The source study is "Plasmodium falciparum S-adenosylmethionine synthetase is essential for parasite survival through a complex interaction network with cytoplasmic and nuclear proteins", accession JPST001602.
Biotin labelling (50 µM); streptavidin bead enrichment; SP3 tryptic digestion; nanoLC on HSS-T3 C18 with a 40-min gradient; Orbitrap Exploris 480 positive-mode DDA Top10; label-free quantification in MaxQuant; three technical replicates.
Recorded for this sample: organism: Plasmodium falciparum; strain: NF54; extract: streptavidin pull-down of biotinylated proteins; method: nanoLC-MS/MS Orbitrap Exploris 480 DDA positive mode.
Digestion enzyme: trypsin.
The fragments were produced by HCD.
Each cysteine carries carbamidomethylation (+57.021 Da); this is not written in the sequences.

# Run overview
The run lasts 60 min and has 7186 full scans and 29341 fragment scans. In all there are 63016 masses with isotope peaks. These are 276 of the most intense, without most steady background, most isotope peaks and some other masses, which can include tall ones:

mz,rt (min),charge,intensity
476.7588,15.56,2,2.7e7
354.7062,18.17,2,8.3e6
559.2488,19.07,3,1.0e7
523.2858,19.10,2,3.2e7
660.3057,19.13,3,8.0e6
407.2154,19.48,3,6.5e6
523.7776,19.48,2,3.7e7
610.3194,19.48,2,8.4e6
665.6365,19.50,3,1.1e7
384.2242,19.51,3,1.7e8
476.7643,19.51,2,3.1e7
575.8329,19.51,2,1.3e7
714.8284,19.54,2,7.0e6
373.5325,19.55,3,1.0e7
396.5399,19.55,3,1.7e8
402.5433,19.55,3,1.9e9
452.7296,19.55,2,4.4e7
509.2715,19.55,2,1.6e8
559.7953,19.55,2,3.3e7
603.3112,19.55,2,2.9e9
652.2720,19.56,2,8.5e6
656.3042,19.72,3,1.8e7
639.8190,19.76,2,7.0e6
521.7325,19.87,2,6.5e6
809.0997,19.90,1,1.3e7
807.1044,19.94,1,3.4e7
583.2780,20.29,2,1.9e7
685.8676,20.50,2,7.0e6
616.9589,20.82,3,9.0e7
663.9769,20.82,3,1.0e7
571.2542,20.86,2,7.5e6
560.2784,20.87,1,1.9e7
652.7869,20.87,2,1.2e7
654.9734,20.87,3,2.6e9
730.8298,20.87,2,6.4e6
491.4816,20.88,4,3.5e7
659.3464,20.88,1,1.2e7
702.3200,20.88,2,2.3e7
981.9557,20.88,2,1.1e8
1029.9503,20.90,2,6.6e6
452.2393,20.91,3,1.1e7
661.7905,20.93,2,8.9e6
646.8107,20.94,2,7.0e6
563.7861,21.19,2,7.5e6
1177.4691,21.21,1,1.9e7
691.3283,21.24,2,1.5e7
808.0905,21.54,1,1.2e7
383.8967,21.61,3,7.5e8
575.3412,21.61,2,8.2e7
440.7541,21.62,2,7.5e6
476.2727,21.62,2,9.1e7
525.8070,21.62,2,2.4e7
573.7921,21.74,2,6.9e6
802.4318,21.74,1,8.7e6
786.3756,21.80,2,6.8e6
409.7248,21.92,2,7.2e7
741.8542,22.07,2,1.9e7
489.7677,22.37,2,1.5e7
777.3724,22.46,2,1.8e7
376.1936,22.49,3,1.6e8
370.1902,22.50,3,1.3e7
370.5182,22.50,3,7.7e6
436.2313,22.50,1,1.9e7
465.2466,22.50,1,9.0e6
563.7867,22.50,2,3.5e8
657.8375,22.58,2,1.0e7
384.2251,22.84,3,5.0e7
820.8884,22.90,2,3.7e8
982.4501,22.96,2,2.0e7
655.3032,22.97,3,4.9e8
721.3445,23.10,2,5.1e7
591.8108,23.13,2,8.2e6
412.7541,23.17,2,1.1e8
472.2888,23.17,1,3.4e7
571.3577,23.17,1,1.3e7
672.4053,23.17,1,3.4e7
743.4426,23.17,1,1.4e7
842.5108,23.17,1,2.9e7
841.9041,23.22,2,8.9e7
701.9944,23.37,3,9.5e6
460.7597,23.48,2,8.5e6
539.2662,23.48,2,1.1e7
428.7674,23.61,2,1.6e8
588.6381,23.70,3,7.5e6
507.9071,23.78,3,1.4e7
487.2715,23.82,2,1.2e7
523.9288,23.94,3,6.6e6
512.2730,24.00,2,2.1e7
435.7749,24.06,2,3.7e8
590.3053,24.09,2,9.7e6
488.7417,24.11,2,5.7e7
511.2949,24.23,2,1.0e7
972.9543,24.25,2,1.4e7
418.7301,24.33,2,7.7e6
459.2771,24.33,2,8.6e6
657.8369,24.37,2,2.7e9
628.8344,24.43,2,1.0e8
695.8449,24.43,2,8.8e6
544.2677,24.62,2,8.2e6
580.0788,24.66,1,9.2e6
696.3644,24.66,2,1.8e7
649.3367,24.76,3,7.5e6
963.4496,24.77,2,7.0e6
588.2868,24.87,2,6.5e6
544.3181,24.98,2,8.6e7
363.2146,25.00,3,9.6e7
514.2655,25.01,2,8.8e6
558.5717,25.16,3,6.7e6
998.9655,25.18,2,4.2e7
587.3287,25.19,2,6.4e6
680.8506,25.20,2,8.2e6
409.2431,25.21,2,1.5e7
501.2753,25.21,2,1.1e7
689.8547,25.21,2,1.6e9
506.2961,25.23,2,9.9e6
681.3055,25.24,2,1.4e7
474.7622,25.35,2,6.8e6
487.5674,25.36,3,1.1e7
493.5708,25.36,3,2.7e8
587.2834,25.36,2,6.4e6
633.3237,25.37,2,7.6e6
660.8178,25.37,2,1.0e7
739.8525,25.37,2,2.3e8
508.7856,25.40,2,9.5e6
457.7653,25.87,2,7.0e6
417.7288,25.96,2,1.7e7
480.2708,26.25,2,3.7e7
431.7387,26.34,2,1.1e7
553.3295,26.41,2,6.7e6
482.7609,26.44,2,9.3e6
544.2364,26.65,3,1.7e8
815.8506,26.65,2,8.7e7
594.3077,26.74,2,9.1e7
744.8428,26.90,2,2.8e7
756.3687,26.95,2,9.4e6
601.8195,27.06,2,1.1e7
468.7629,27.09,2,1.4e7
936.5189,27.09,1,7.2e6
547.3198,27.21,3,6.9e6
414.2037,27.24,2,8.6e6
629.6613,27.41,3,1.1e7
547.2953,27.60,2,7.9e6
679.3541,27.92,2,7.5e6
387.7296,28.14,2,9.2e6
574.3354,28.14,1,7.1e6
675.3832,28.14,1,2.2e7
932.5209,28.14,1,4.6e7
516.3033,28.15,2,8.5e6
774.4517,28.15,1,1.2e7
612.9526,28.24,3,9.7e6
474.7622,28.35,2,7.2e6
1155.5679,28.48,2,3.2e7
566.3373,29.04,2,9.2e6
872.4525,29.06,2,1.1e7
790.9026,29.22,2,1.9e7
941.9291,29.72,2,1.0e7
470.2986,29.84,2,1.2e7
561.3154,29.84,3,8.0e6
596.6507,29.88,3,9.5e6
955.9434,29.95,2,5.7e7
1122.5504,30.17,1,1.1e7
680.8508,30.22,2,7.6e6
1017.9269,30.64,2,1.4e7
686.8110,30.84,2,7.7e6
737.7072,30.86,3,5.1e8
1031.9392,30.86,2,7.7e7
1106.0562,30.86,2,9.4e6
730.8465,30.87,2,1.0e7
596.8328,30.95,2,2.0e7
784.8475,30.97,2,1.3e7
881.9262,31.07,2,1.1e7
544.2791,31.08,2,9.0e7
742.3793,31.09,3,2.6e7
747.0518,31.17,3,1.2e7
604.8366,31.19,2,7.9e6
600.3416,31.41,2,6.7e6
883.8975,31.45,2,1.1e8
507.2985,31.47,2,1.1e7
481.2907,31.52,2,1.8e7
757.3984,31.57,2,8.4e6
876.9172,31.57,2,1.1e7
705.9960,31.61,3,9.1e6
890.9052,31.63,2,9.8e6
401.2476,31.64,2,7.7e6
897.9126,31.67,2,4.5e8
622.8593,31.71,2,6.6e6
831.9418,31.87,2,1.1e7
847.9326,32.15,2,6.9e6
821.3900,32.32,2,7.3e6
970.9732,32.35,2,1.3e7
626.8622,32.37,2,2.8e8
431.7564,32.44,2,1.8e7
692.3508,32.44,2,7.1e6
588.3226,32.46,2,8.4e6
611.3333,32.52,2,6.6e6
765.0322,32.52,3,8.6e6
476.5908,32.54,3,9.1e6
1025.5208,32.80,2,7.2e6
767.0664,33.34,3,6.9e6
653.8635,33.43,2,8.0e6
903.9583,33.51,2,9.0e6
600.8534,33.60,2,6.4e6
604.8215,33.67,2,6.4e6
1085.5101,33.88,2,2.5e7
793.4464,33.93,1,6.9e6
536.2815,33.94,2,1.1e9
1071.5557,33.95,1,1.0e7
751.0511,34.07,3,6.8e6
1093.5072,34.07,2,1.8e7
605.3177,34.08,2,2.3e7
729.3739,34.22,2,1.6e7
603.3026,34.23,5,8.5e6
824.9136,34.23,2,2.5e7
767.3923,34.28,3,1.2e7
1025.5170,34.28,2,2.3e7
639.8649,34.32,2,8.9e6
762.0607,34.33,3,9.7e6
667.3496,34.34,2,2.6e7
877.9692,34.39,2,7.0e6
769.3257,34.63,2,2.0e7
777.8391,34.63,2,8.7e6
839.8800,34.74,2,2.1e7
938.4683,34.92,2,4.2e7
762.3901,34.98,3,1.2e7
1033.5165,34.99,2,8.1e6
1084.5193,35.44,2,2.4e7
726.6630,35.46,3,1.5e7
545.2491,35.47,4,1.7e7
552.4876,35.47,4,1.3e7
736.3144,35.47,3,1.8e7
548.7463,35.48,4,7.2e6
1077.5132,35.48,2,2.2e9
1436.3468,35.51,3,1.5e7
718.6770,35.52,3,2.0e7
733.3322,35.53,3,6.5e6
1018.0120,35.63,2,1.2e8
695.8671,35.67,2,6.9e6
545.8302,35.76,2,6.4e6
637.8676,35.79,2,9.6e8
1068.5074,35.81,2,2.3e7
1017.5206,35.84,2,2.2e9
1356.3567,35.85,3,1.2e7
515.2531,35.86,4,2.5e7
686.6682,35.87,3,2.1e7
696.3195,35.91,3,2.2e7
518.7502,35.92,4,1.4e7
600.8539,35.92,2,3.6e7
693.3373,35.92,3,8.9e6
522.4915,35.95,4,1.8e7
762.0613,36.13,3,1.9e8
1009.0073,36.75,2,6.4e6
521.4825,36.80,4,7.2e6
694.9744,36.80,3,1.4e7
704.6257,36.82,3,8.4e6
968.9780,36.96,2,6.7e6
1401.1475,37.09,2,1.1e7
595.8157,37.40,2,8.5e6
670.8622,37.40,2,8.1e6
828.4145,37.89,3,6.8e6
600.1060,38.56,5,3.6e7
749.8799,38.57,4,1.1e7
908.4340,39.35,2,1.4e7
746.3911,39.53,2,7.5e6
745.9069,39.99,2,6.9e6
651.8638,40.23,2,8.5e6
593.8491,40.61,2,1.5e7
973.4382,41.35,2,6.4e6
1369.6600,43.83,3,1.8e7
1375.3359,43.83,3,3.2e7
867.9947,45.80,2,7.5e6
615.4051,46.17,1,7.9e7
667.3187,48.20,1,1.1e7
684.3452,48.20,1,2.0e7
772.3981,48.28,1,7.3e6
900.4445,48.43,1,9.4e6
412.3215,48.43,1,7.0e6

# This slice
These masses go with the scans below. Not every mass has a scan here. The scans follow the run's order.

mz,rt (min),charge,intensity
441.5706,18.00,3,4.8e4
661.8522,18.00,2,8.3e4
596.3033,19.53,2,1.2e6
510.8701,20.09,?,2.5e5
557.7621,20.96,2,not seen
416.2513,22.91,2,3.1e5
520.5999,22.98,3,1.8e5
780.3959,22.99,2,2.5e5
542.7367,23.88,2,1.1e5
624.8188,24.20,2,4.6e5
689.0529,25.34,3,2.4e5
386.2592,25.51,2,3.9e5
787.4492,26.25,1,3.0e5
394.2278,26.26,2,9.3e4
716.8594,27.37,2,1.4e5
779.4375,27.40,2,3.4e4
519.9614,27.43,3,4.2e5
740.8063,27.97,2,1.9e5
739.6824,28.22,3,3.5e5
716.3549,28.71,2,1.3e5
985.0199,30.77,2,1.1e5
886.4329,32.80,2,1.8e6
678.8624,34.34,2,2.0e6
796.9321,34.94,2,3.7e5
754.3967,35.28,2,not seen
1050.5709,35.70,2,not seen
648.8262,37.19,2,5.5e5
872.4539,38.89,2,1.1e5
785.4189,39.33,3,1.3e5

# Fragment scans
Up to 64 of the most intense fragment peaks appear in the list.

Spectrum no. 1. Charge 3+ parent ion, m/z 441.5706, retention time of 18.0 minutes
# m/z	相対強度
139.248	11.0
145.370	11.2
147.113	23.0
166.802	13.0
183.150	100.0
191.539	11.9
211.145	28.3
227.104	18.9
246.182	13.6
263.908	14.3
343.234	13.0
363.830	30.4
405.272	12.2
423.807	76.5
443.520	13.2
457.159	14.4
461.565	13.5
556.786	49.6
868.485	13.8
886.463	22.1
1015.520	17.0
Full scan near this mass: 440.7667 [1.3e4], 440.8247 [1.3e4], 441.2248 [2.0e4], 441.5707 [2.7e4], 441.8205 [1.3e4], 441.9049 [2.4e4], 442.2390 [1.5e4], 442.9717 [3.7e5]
Fragment matches:
m/z 147.113: y1 +K
m/z 246.182: y2 +V
m/z 343.234: y3 +P
m/z 886.463: y8
m/z 1015.520: y9 +E
m/z 556.786: y10^2 +P
m/z 211.145: b2 +PI
m/z 183.150: a2
m/z 227.104: int PE
m/z 457.159: int PEDD
Possible sequences: {"PIPEDDKNAPVK": "99%"}

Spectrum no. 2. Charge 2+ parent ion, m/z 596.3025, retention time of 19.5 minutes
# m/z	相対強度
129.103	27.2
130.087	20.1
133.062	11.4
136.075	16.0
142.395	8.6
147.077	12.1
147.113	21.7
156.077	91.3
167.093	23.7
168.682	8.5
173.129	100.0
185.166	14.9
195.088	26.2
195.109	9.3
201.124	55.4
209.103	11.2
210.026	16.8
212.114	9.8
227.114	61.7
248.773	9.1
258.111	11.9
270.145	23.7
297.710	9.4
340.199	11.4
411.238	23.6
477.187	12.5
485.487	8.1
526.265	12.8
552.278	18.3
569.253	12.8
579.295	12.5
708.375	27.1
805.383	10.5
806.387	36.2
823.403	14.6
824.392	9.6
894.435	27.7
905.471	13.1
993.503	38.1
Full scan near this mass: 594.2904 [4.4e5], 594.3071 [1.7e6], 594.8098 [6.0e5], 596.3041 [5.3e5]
Fragment matches: -
Possible sequences: no peptide assigned

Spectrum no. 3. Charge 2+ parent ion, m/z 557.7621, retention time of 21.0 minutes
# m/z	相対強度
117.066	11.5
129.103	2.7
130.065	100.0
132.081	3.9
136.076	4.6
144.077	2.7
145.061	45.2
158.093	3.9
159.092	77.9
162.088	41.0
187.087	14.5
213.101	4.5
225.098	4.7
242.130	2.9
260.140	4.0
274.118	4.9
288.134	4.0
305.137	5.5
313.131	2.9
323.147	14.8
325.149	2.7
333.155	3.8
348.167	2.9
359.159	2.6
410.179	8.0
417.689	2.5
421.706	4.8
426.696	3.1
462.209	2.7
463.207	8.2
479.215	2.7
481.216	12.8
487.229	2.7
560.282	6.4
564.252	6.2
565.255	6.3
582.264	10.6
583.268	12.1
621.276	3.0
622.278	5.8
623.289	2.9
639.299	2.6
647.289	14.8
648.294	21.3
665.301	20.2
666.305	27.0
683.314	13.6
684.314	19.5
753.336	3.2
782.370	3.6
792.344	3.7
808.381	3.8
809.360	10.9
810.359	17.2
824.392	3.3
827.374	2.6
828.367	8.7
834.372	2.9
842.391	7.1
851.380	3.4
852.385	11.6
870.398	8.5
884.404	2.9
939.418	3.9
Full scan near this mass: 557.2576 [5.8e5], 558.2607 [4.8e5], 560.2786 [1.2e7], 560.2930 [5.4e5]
Fragment matches: -
Possible sequences: unidentified

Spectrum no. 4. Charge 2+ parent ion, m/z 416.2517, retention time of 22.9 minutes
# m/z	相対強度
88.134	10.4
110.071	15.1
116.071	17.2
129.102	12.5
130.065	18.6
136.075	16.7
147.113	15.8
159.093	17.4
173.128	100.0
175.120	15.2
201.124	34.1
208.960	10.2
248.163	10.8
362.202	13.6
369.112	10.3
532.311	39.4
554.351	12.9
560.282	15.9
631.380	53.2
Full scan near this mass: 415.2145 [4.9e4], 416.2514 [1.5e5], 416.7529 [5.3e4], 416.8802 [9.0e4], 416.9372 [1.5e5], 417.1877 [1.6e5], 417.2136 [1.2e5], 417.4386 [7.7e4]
Fragment matches:
m/z 147.113: y1 +K
m/z 248.163: y2 +T
m/z 362.202: y4 +GG
m/z 532.311: y6 +GL
m/z 631.380: y7 +V
m/z 201.124: b2 +SL
m/z 129.102: y1-18
m/z 173.128: a2
Possible sequences: {"SLVGLGGTK": "90%"}

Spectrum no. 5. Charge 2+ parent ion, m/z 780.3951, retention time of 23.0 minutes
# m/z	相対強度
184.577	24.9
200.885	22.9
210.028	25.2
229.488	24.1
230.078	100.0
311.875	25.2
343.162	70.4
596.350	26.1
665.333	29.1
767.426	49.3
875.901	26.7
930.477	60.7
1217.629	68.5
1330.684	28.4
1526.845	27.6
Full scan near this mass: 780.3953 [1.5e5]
Fragment matches:
m/z 596.350: y5
m/z 767.426: y7 +GN
m/z 930.477: y8 +Y
m/z 1217.629: y11 +SSI
m/z 230.078: b2 +ND
m/z 343.162: b3 +L
Possible sequences: {"NDLSSIYGNHVVNK": "90%"}

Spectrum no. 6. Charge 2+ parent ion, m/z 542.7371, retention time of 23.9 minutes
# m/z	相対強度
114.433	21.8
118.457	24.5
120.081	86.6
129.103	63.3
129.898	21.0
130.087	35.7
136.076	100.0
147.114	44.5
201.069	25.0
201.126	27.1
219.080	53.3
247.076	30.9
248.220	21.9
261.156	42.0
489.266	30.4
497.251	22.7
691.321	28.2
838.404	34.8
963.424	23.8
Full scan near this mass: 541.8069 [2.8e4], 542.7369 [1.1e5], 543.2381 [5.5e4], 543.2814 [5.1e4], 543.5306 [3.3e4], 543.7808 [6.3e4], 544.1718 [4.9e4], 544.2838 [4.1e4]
Fragment matches:
m/z 147.114: y1 +K
m/z 261.156: y2 +N
m/z 489.266: y4 +ID
m/z 691.321: y6 +SD
m/z 838.404: y7 +F
m/z 247.076: b2 +MD
m/z 129.103: y1-18
m/z 130.087: y1-17
m/z 219.080: a2
m/z 120.081: imm(F)
Possible sequences: {"MDFSDIDNK": "99%"}

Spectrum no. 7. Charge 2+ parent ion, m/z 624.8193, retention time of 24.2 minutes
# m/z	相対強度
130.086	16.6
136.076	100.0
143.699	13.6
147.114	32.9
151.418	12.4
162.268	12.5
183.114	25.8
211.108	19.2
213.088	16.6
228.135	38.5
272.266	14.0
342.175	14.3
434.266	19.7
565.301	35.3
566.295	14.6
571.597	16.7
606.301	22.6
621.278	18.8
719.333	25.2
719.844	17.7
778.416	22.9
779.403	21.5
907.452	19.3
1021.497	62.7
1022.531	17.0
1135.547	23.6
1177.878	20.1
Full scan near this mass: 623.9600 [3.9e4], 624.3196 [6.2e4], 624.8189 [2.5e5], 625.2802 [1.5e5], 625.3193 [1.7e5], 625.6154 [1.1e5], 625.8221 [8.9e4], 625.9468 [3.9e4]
Fragment matches:
m/z 147.114: y1 +K
m/z 434.266: y4 +SSL
m/z 565.301: y5 +M
m/z 778.416: y7 +NV
m/z 907.452: y8 +E
m/z 1021.497: y9 +N
m/z 1135.547: y10 +N
m/z 228.135: b2 +LN
m/z 342.175: b3 +N
m/z 130.086: y1-17
m/z 211.108: b2-17
Possible sequences: {"LNNENVMSSLK": "99%"}

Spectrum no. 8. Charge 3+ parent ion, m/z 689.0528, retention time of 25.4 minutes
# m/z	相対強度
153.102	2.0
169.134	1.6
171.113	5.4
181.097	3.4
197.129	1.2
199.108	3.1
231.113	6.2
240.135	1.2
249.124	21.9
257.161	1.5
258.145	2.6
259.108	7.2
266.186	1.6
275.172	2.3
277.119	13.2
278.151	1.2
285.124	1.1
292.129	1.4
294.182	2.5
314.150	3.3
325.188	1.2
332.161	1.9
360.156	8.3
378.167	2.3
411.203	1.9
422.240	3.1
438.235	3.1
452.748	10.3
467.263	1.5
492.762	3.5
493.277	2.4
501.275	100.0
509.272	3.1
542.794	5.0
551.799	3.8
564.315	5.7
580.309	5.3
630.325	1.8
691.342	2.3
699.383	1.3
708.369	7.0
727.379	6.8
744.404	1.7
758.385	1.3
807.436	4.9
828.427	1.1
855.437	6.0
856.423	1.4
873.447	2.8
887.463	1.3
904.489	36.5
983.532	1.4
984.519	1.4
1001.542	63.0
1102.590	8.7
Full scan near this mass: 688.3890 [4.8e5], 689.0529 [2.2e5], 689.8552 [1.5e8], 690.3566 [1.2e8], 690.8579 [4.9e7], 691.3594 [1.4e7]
Fragment matches: -
Possible sequences: no reliable match
Seems to contain ions of: EFTPPVQAAYQK, 2+, precursor 689.85. Ions: y2 275.172, b2 277.119, b3 378.167, y3 438.235, y4 509.272, y5 580.309, y6 708.369, y7 807.436, y8 904.489, y9 1001.542, y10 1102.590

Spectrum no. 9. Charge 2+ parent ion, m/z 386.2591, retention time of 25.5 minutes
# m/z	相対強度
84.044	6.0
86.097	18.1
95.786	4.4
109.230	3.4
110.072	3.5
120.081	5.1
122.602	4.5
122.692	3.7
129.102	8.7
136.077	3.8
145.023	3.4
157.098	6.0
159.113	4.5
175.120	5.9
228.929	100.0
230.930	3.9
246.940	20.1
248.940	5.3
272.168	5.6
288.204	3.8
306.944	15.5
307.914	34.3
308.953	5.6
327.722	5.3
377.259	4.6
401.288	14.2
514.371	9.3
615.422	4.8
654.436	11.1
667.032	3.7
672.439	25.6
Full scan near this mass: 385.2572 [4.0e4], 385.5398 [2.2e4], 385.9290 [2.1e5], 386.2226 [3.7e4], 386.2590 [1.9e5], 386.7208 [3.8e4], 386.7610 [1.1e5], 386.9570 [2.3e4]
Fragment matches:
m/z 175.120: y1 +R
m/z 288.204: y2 +L
m/z 401.288: y3 +I
m/z 514.371: y4 +I
m/z 615.422: y5 +T
m/z 672.439: y6 +G
m/z 157.098: b2 +VG
m/z 654.436: y6-18
m/z 327.722: y6-18^2
m/z 129.102: a2
m/z 86.097: imm(L/I)
Possible sequences: {"VGTIILR": "99%"}

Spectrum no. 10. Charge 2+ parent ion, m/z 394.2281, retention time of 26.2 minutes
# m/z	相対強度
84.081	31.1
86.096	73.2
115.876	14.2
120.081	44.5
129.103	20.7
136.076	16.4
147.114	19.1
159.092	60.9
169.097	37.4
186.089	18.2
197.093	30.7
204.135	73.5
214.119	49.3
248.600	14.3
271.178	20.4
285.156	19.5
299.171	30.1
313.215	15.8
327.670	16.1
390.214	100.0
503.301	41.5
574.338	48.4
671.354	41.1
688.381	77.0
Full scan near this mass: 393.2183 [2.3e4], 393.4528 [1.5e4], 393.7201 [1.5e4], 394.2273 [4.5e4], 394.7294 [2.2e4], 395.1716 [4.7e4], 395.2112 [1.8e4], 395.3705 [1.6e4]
Fragment matches:
m/z 147.114: y1 +K
m/z 204.135: y2 +G
m/z 390.214: y3 +W
m/z 503.301: y4 +L
m/z 574.338: y5 +A
m/z 688.381: y6 +N
m/z 214.119: b2 +VN
m/z 285.156: b3 +A
m/z 129.103: y1-18
m/z 671.354: y6-17
m/z 197.093: b2-17
m/z 186.089: int NA
m/z 299.171: int NAL
m/z 84.081: imm(K-17)
m/z 86.096: imm(L/I)
m/z 159.092: imm(W)
Possible sequences: {"VNALWGK": "99%"}

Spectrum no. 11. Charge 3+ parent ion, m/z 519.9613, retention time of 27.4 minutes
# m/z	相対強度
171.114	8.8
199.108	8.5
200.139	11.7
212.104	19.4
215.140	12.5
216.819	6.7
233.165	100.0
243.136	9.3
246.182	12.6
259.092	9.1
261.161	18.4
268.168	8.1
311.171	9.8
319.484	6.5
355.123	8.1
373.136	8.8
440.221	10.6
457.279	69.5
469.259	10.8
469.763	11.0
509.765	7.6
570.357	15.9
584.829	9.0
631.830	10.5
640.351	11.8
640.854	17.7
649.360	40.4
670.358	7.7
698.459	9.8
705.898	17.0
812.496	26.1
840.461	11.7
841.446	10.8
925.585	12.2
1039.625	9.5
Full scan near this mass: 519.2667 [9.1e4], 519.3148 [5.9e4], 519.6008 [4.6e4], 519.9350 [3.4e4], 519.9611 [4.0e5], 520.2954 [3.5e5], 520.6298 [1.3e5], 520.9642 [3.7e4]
Fragment matches:
m/z 246.182: y2 +VK
m/z 457.279: y4 +PN
m/z 570.357: y5 +L
m/z 698.459: y6 +K
m/z 812.496: y7 +N
m/z 925.585: y8 +I
m/z 1039.625: y9 +N
m/z 649.360: y11^2 +EE
m/z 705.898: y12^2 +L
m/z 261.161: b2 +FL
m/z 640.351: y11-18^2
m/z 640.854: y11-17^2
m/z 233.165: a2
m/z 212.104: int PN
m/z 215.140: int LE-28
m/z 243.136: int LE
m/z 259.092: int EE
m/z 311.171: int PNV
m/z 355.123: int EEN-18
m/z 373.136: int EEN
Possible sequences: {"FLEENINKLPNVK": "99%"}

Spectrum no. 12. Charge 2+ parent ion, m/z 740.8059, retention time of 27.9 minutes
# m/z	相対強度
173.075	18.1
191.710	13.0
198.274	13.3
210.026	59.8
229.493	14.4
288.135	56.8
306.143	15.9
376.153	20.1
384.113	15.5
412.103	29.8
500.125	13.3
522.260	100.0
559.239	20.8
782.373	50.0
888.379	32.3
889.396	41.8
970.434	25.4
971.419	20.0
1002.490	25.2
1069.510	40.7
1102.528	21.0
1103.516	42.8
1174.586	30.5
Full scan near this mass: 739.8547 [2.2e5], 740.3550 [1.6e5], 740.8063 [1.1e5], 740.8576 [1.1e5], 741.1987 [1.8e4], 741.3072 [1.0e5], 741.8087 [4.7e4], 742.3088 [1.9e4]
Fragment matches: -
Possible sequences: not identified

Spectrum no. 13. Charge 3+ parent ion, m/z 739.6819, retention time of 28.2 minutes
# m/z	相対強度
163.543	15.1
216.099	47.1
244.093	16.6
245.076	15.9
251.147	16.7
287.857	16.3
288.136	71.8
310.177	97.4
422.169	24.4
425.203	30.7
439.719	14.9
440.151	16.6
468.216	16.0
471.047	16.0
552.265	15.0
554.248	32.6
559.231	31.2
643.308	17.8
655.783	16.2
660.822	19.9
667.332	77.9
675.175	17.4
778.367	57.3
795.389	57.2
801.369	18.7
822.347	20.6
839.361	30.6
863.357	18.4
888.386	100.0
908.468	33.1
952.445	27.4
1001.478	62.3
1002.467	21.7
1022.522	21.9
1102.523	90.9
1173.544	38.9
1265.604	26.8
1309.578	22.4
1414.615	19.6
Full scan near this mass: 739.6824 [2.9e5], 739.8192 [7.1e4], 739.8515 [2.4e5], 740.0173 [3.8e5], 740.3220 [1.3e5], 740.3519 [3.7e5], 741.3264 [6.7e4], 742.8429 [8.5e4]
Fragment matches:
m/z 310.177: y2 +YK
m/z 425.203: y3 +D
m/z 554.248: y4 +E
m/z 667.332: y5 +I
m/z 795.389: y6 +Q
m/z 908.468: y7 +I
m/z 1022.522: y8 +N
m/z 1265.604: y10 +NE
m/z 1001.478: y16^2
m/z 216.099: b2 +TN
m/z 839.361: b7
m/z 952.445: b8 +L
m/z 1309.578: b11 +NEN
m/z 778.367: y6-17
m/z 468.216: b8-17^2
m/z 244.093: int NE
m/z 245.076: int ED
Possible sequences: {"TNEDEHLLNENIQIEDYK": "99%"}
Probable second peptide in the scan: GTFATLSELHCDK, 2+, precursor 739.85. Ions: y3 422.169, y4 559.231, y7 888.386, y9 1102.523

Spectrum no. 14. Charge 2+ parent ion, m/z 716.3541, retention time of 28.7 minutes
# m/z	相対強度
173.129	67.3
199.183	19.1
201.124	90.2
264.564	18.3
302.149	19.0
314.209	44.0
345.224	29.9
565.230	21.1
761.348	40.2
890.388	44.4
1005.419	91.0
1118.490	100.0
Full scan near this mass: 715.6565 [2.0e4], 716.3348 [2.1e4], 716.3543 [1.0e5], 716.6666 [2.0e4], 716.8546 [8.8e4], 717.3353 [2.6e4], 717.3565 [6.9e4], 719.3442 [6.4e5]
Fragment matches:
m/z 345.224: y3 +LGR
m/z 761.348: y7
m/z 890.388: y8 +E
m/z 1005.419: y9 +D
m/z 1118.490: y10 +I
m/z 201.124: b2 +SL
m/z 314.209: b3 +I
m/z 173.129: a2
Possible sequences: {"SLIIDEGEDDLGR": "99%"}

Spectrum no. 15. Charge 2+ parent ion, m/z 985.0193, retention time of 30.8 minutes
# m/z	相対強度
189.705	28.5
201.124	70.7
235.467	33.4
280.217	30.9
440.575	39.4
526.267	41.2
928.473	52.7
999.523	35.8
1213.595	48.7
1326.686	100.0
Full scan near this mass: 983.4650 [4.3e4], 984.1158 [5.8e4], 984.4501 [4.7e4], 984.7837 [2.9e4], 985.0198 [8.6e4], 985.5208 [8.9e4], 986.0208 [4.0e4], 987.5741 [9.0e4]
Fragment matches:
m/z 928.473: y8
m/z 999.523: y9 +A
m/z 1213.595: y11 +VD
m/z 1326.686: y12 +I
m/z 526.267: b7-18
m/z 201.124: int VT
Possible sequences: {"SVTGAGAVIVDAPDNIENVK": "60%", "something else": "40%"}

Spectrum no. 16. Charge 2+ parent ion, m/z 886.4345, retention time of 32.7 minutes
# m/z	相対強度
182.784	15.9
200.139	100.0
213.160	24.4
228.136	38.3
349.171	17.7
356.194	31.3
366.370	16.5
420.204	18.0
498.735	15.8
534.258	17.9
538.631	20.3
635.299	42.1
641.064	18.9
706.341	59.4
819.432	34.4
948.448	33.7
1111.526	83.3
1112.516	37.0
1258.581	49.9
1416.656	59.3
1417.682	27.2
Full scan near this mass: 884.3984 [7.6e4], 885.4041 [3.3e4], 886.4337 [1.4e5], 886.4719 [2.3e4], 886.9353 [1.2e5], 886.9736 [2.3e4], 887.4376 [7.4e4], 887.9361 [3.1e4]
Fragment matches:
m/z 349.171: y3 +SDK
m/z 420.204: y4 +A
m/z 534.258: y5 +N
m/z 635.299: y6 +T
m/z 706.341: y7 +A
m/z 819.432: y8 +I
m/z 948.448: y9 +E
m/z 1111.526: y10 +Y
m/z 1258.581: y11 +F
m/z 1416.656: y13 +GT
m/z 228.136: b2 +NL
m/z 356.194: b3 +Q
m/z 200.139: a2
Possible sequences: {"NLQGTFYEIATNASDK": "99%"}

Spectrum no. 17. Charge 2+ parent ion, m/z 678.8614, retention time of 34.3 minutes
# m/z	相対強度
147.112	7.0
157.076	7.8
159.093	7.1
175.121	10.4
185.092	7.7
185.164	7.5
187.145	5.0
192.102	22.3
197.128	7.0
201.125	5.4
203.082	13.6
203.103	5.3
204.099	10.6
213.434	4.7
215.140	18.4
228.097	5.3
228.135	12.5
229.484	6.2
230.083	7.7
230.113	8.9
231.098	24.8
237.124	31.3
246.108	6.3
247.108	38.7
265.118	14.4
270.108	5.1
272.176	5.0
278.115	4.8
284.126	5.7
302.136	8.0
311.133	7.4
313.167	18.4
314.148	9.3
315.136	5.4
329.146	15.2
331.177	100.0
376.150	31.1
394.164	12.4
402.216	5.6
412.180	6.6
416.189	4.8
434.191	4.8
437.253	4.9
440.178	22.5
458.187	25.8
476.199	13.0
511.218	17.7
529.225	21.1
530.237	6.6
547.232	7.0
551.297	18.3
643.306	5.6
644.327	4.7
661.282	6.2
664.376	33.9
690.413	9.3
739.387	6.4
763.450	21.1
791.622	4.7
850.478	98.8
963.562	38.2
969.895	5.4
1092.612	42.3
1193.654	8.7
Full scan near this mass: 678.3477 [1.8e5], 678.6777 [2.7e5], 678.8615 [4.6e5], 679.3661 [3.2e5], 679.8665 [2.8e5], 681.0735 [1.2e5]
Fragment matches:
m/z 175.121: y1 +R
m/z 437.253: y3 +YV
m/z 551.297: y4 +N
m/z 664.376: y5 +L
m/z 763.450: y6 +V
m/z 850.478: y7 +S
m/z 963.562: y8 +I
m/z 1092.612: y9 +E
m/z 1193.654: y10 +T
m/z 265.118: b2 +YT
m/z 394.164: b3 +E
m/z 247.108: b2-18
m/z 376.150: b3-18
m/z 237.124: a2
m/z 201.125: int IS
m/z 203.103: int TE-28
m/z 228.135: int LN
m/z 231.098: int TE
m/z 278.115: int NY
Possible sequences: {"YTEISVLNYVR": "99%"}

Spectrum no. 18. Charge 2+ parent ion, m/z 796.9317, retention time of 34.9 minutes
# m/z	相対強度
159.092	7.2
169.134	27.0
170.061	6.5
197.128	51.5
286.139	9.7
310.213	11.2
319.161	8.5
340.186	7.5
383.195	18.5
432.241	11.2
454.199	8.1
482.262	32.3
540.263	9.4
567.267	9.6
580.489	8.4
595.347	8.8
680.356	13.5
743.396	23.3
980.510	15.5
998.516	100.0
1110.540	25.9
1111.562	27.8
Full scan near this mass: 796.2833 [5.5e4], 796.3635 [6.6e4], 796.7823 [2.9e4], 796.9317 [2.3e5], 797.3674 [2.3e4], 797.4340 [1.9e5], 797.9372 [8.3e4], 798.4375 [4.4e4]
Fragment matches:
m/z 319.161: y3 +N(deam)GK
m/z 432.241: y4 +L
m/z 743.396: y7 +PVD
m/z 998.516: y10 +PSA
m/z 286.139: b3 +GDL
m/z 383.195: b4 +P
m/z 482.262: b5 +V
m/z 595.347: b6 +I
m/z 980.510: y10-18
m/z 169.134: int PV-28
m/z 197.128: int PV
m/z 310.213: int LPV
Possible sequences: {"GDLPVIPSAPVDLN(deam)GK": "80%", "something else": "20%"}

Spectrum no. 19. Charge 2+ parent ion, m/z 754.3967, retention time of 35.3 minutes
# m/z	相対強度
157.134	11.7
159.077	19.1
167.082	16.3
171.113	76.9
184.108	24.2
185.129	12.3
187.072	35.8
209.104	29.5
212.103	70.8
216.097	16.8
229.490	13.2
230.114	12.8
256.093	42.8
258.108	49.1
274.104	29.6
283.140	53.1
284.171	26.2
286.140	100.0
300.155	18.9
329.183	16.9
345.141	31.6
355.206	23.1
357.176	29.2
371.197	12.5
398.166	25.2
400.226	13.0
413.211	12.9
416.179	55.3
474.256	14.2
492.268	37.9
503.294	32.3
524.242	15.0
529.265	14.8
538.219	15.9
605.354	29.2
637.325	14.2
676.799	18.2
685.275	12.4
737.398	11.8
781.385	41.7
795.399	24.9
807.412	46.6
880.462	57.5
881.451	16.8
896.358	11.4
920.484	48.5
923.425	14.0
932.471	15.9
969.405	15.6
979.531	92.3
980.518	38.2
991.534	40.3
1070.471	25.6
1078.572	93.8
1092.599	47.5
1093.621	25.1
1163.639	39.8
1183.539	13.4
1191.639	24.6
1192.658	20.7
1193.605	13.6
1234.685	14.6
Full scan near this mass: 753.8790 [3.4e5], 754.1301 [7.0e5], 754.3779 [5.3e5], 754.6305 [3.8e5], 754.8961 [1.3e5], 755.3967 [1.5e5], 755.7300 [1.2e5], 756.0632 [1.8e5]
Fragment matches:
m/z 503.294: y4
m/z 781.385: y6 +YD
m/z 880.462: y7 +V
m/z 979.531: y8 +V
m/z 1092.599: y9 +I
m/z 1163.639: y10 +A
m/z 1234.685: y11 +A
m/z 274.104: b3 +DSA
m/z 345.141: b4 +A
m/z 416.179: b5 +A
m/z 529.265: b6 +I
m/z 256.093: b3-18
m/z 398.166: b5-18
m/z 212.103: int SAA-18
m/z 230.114: int SAA
m/z 329.183: int ITN
Possible sequences: {"DSAAAIVVYDITNR": "99%"}
Probable second peptide in the scan: VADALTNAVAHVDDM(ox)PNALSALSDLHAHK, 4+, precursor 753.88. Ions: b2 171.113, y2 284.171, b3 286.140, b4 357.176, y4 492.268, y5 605.354, y7 807.412, y9 991.534, y10 1078.572

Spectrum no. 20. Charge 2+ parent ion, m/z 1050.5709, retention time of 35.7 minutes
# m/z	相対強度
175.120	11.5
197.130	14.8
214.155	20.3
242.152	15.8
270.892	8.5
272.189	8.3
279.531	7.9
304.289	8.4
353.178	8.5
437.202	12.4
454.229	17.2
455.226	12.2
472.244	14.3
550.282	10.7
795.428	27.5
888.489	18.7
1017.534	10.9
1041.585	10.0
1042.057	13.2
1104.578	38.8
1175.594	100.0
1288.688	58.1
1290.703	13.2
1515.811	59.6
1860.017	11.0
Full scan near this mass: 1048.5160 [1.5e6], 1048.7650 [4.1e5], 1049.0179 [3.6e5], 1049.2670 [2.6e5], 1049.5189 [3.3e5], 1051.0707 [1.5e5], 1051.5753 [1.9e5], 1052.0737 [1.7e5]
Fragment matches:
m/z 175.120: y1 +R
m/z 888.489: y8
m/z 1017.534: y9 +E
m/z 1104.578: y10 +S
m/z 1175.594: y11 +A
m/z 1288.688: y12 +I
m/z 1515.811: y14 +NL
m/z 242.152: b2 +QI
m/z 472.244: b4 +ET
m/z 353.178: b3-18
m/z 454.229: b4-18
m/z 795.428: b7-17
m/z 214.155: a2
m/z 1042.057: precursor-17^2
Possible sequences: {"QIETINLIASENLTNTAVR": "99%"}

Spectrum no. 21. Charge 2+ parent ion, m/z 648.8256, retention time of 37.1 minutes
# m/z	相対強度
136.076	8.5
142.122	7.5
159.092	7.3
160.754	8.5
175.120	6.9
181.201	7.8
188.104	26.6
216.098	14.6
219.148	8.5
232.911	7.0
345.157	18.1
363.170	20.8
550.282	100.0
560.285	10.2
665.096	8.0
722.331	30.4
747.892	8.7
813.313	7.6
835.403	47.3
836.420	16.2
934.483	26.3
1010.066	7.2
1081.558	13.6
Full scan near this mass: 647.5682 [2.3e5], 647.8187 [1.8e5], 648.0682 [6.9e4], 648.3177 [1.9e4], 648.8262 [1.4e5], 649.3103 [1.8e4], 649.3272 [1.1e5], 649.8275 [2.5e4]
Fragment matches:
m/z 175.120: y1 +R
m/z 550.282: y4 +PFM
m/z 722.331: y6 +GD
m/z 934.483: y8 +VL
m/z 1081.558: y9 +F
m/z 216.098: b2 +NT
m/z 363.170: b3 +F
m/z 345.157: b3-18
m/z 188.104: a2
Possible sequences: {"NTFVLGDPFMR": "99%"}

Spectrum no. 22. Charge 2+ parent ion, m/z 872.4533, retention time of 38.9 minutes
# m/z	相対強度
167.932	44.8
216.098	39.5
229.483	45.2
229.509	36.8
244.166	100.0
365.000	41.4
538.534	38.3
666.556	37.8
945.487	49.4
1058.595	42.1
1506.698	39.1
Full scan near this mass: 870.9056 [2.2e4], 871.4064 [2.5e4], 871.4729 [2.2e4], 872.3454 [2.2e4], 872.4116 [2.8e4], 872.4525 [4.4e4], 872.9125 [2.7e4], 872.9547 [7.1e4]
Fragment matches:
m/z 244.166: y2 +PK
m/z 1058.595: y9
m/z 216.098: b2 +NT
Possible sequences: {"NTENNLICDISLIPK": "60%", "something else": "40%"}

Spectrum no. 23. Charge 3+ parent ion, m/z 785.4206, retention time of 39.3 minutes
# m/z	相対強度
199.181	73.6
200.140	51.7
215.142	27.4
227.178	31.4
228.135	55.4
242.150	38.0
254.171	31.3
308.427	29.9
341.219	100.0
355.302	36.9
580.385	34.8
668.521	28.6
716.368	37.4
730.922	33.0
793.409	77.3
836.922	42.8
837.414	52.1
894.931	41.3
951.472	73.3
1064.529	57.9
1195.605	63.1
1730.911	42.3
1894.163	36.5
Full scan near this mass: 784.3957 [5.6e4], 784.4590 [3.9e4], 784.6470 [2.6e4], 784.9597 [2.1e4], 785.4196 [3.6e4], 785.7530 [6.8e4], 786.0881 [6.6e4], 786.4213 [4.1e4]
Fragment matches: -
Possible sequences: unidentified

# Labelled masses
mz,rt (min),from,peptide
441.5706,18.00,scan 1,PIPEDDKNAPVK
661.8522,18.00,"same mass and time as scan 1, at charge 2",PIPEDDKNAPVK
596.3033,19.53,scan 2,no label
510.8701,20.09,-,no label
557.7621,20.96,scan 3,no label
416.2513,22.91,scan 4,SLVGLGGTK
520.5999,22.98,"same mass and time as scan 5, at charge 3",NDLSSIYGNHVVNK
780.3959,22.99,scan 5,NDLSSIYGNHVVNK
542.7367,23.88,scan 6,MDFSDIDNK
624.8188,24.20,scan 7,LNNENVMSSLK
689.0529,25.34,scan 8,no label
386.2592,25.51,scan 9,VGTIILR
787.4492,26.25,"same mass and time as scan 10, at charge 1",VNALWGK
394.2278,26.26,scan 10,VNALWGK
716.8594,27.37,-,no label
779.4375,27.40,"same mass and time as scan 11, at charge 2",FLEENINKLPNVK
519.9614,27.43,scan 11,FLEENINKLPNVK
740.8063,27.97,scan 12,no label
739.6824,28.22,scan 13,TNEDEHLLNENIQIEDYK
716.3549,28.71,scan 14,SLIIDEGEDDLGR
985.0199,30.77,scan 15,SVTGAGAVIVDAPDNIENVK (uncertain)
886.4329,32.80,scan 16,NLQGTFYEIATNASDK
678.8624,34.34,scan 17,YTEISVLNYVR
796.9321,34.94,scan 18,GDLPVIPSAPVDLN(deam)GK (uncertain)
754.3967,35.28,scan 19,DSAAAIVVYDITNR
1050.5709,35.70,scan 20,QIETINLIASENLTNTAVR
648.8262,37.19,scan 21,NTFVLGDPFMR
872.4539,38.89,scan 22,NTENNLICDISLIPK (uncertain)
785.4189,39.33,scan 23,no label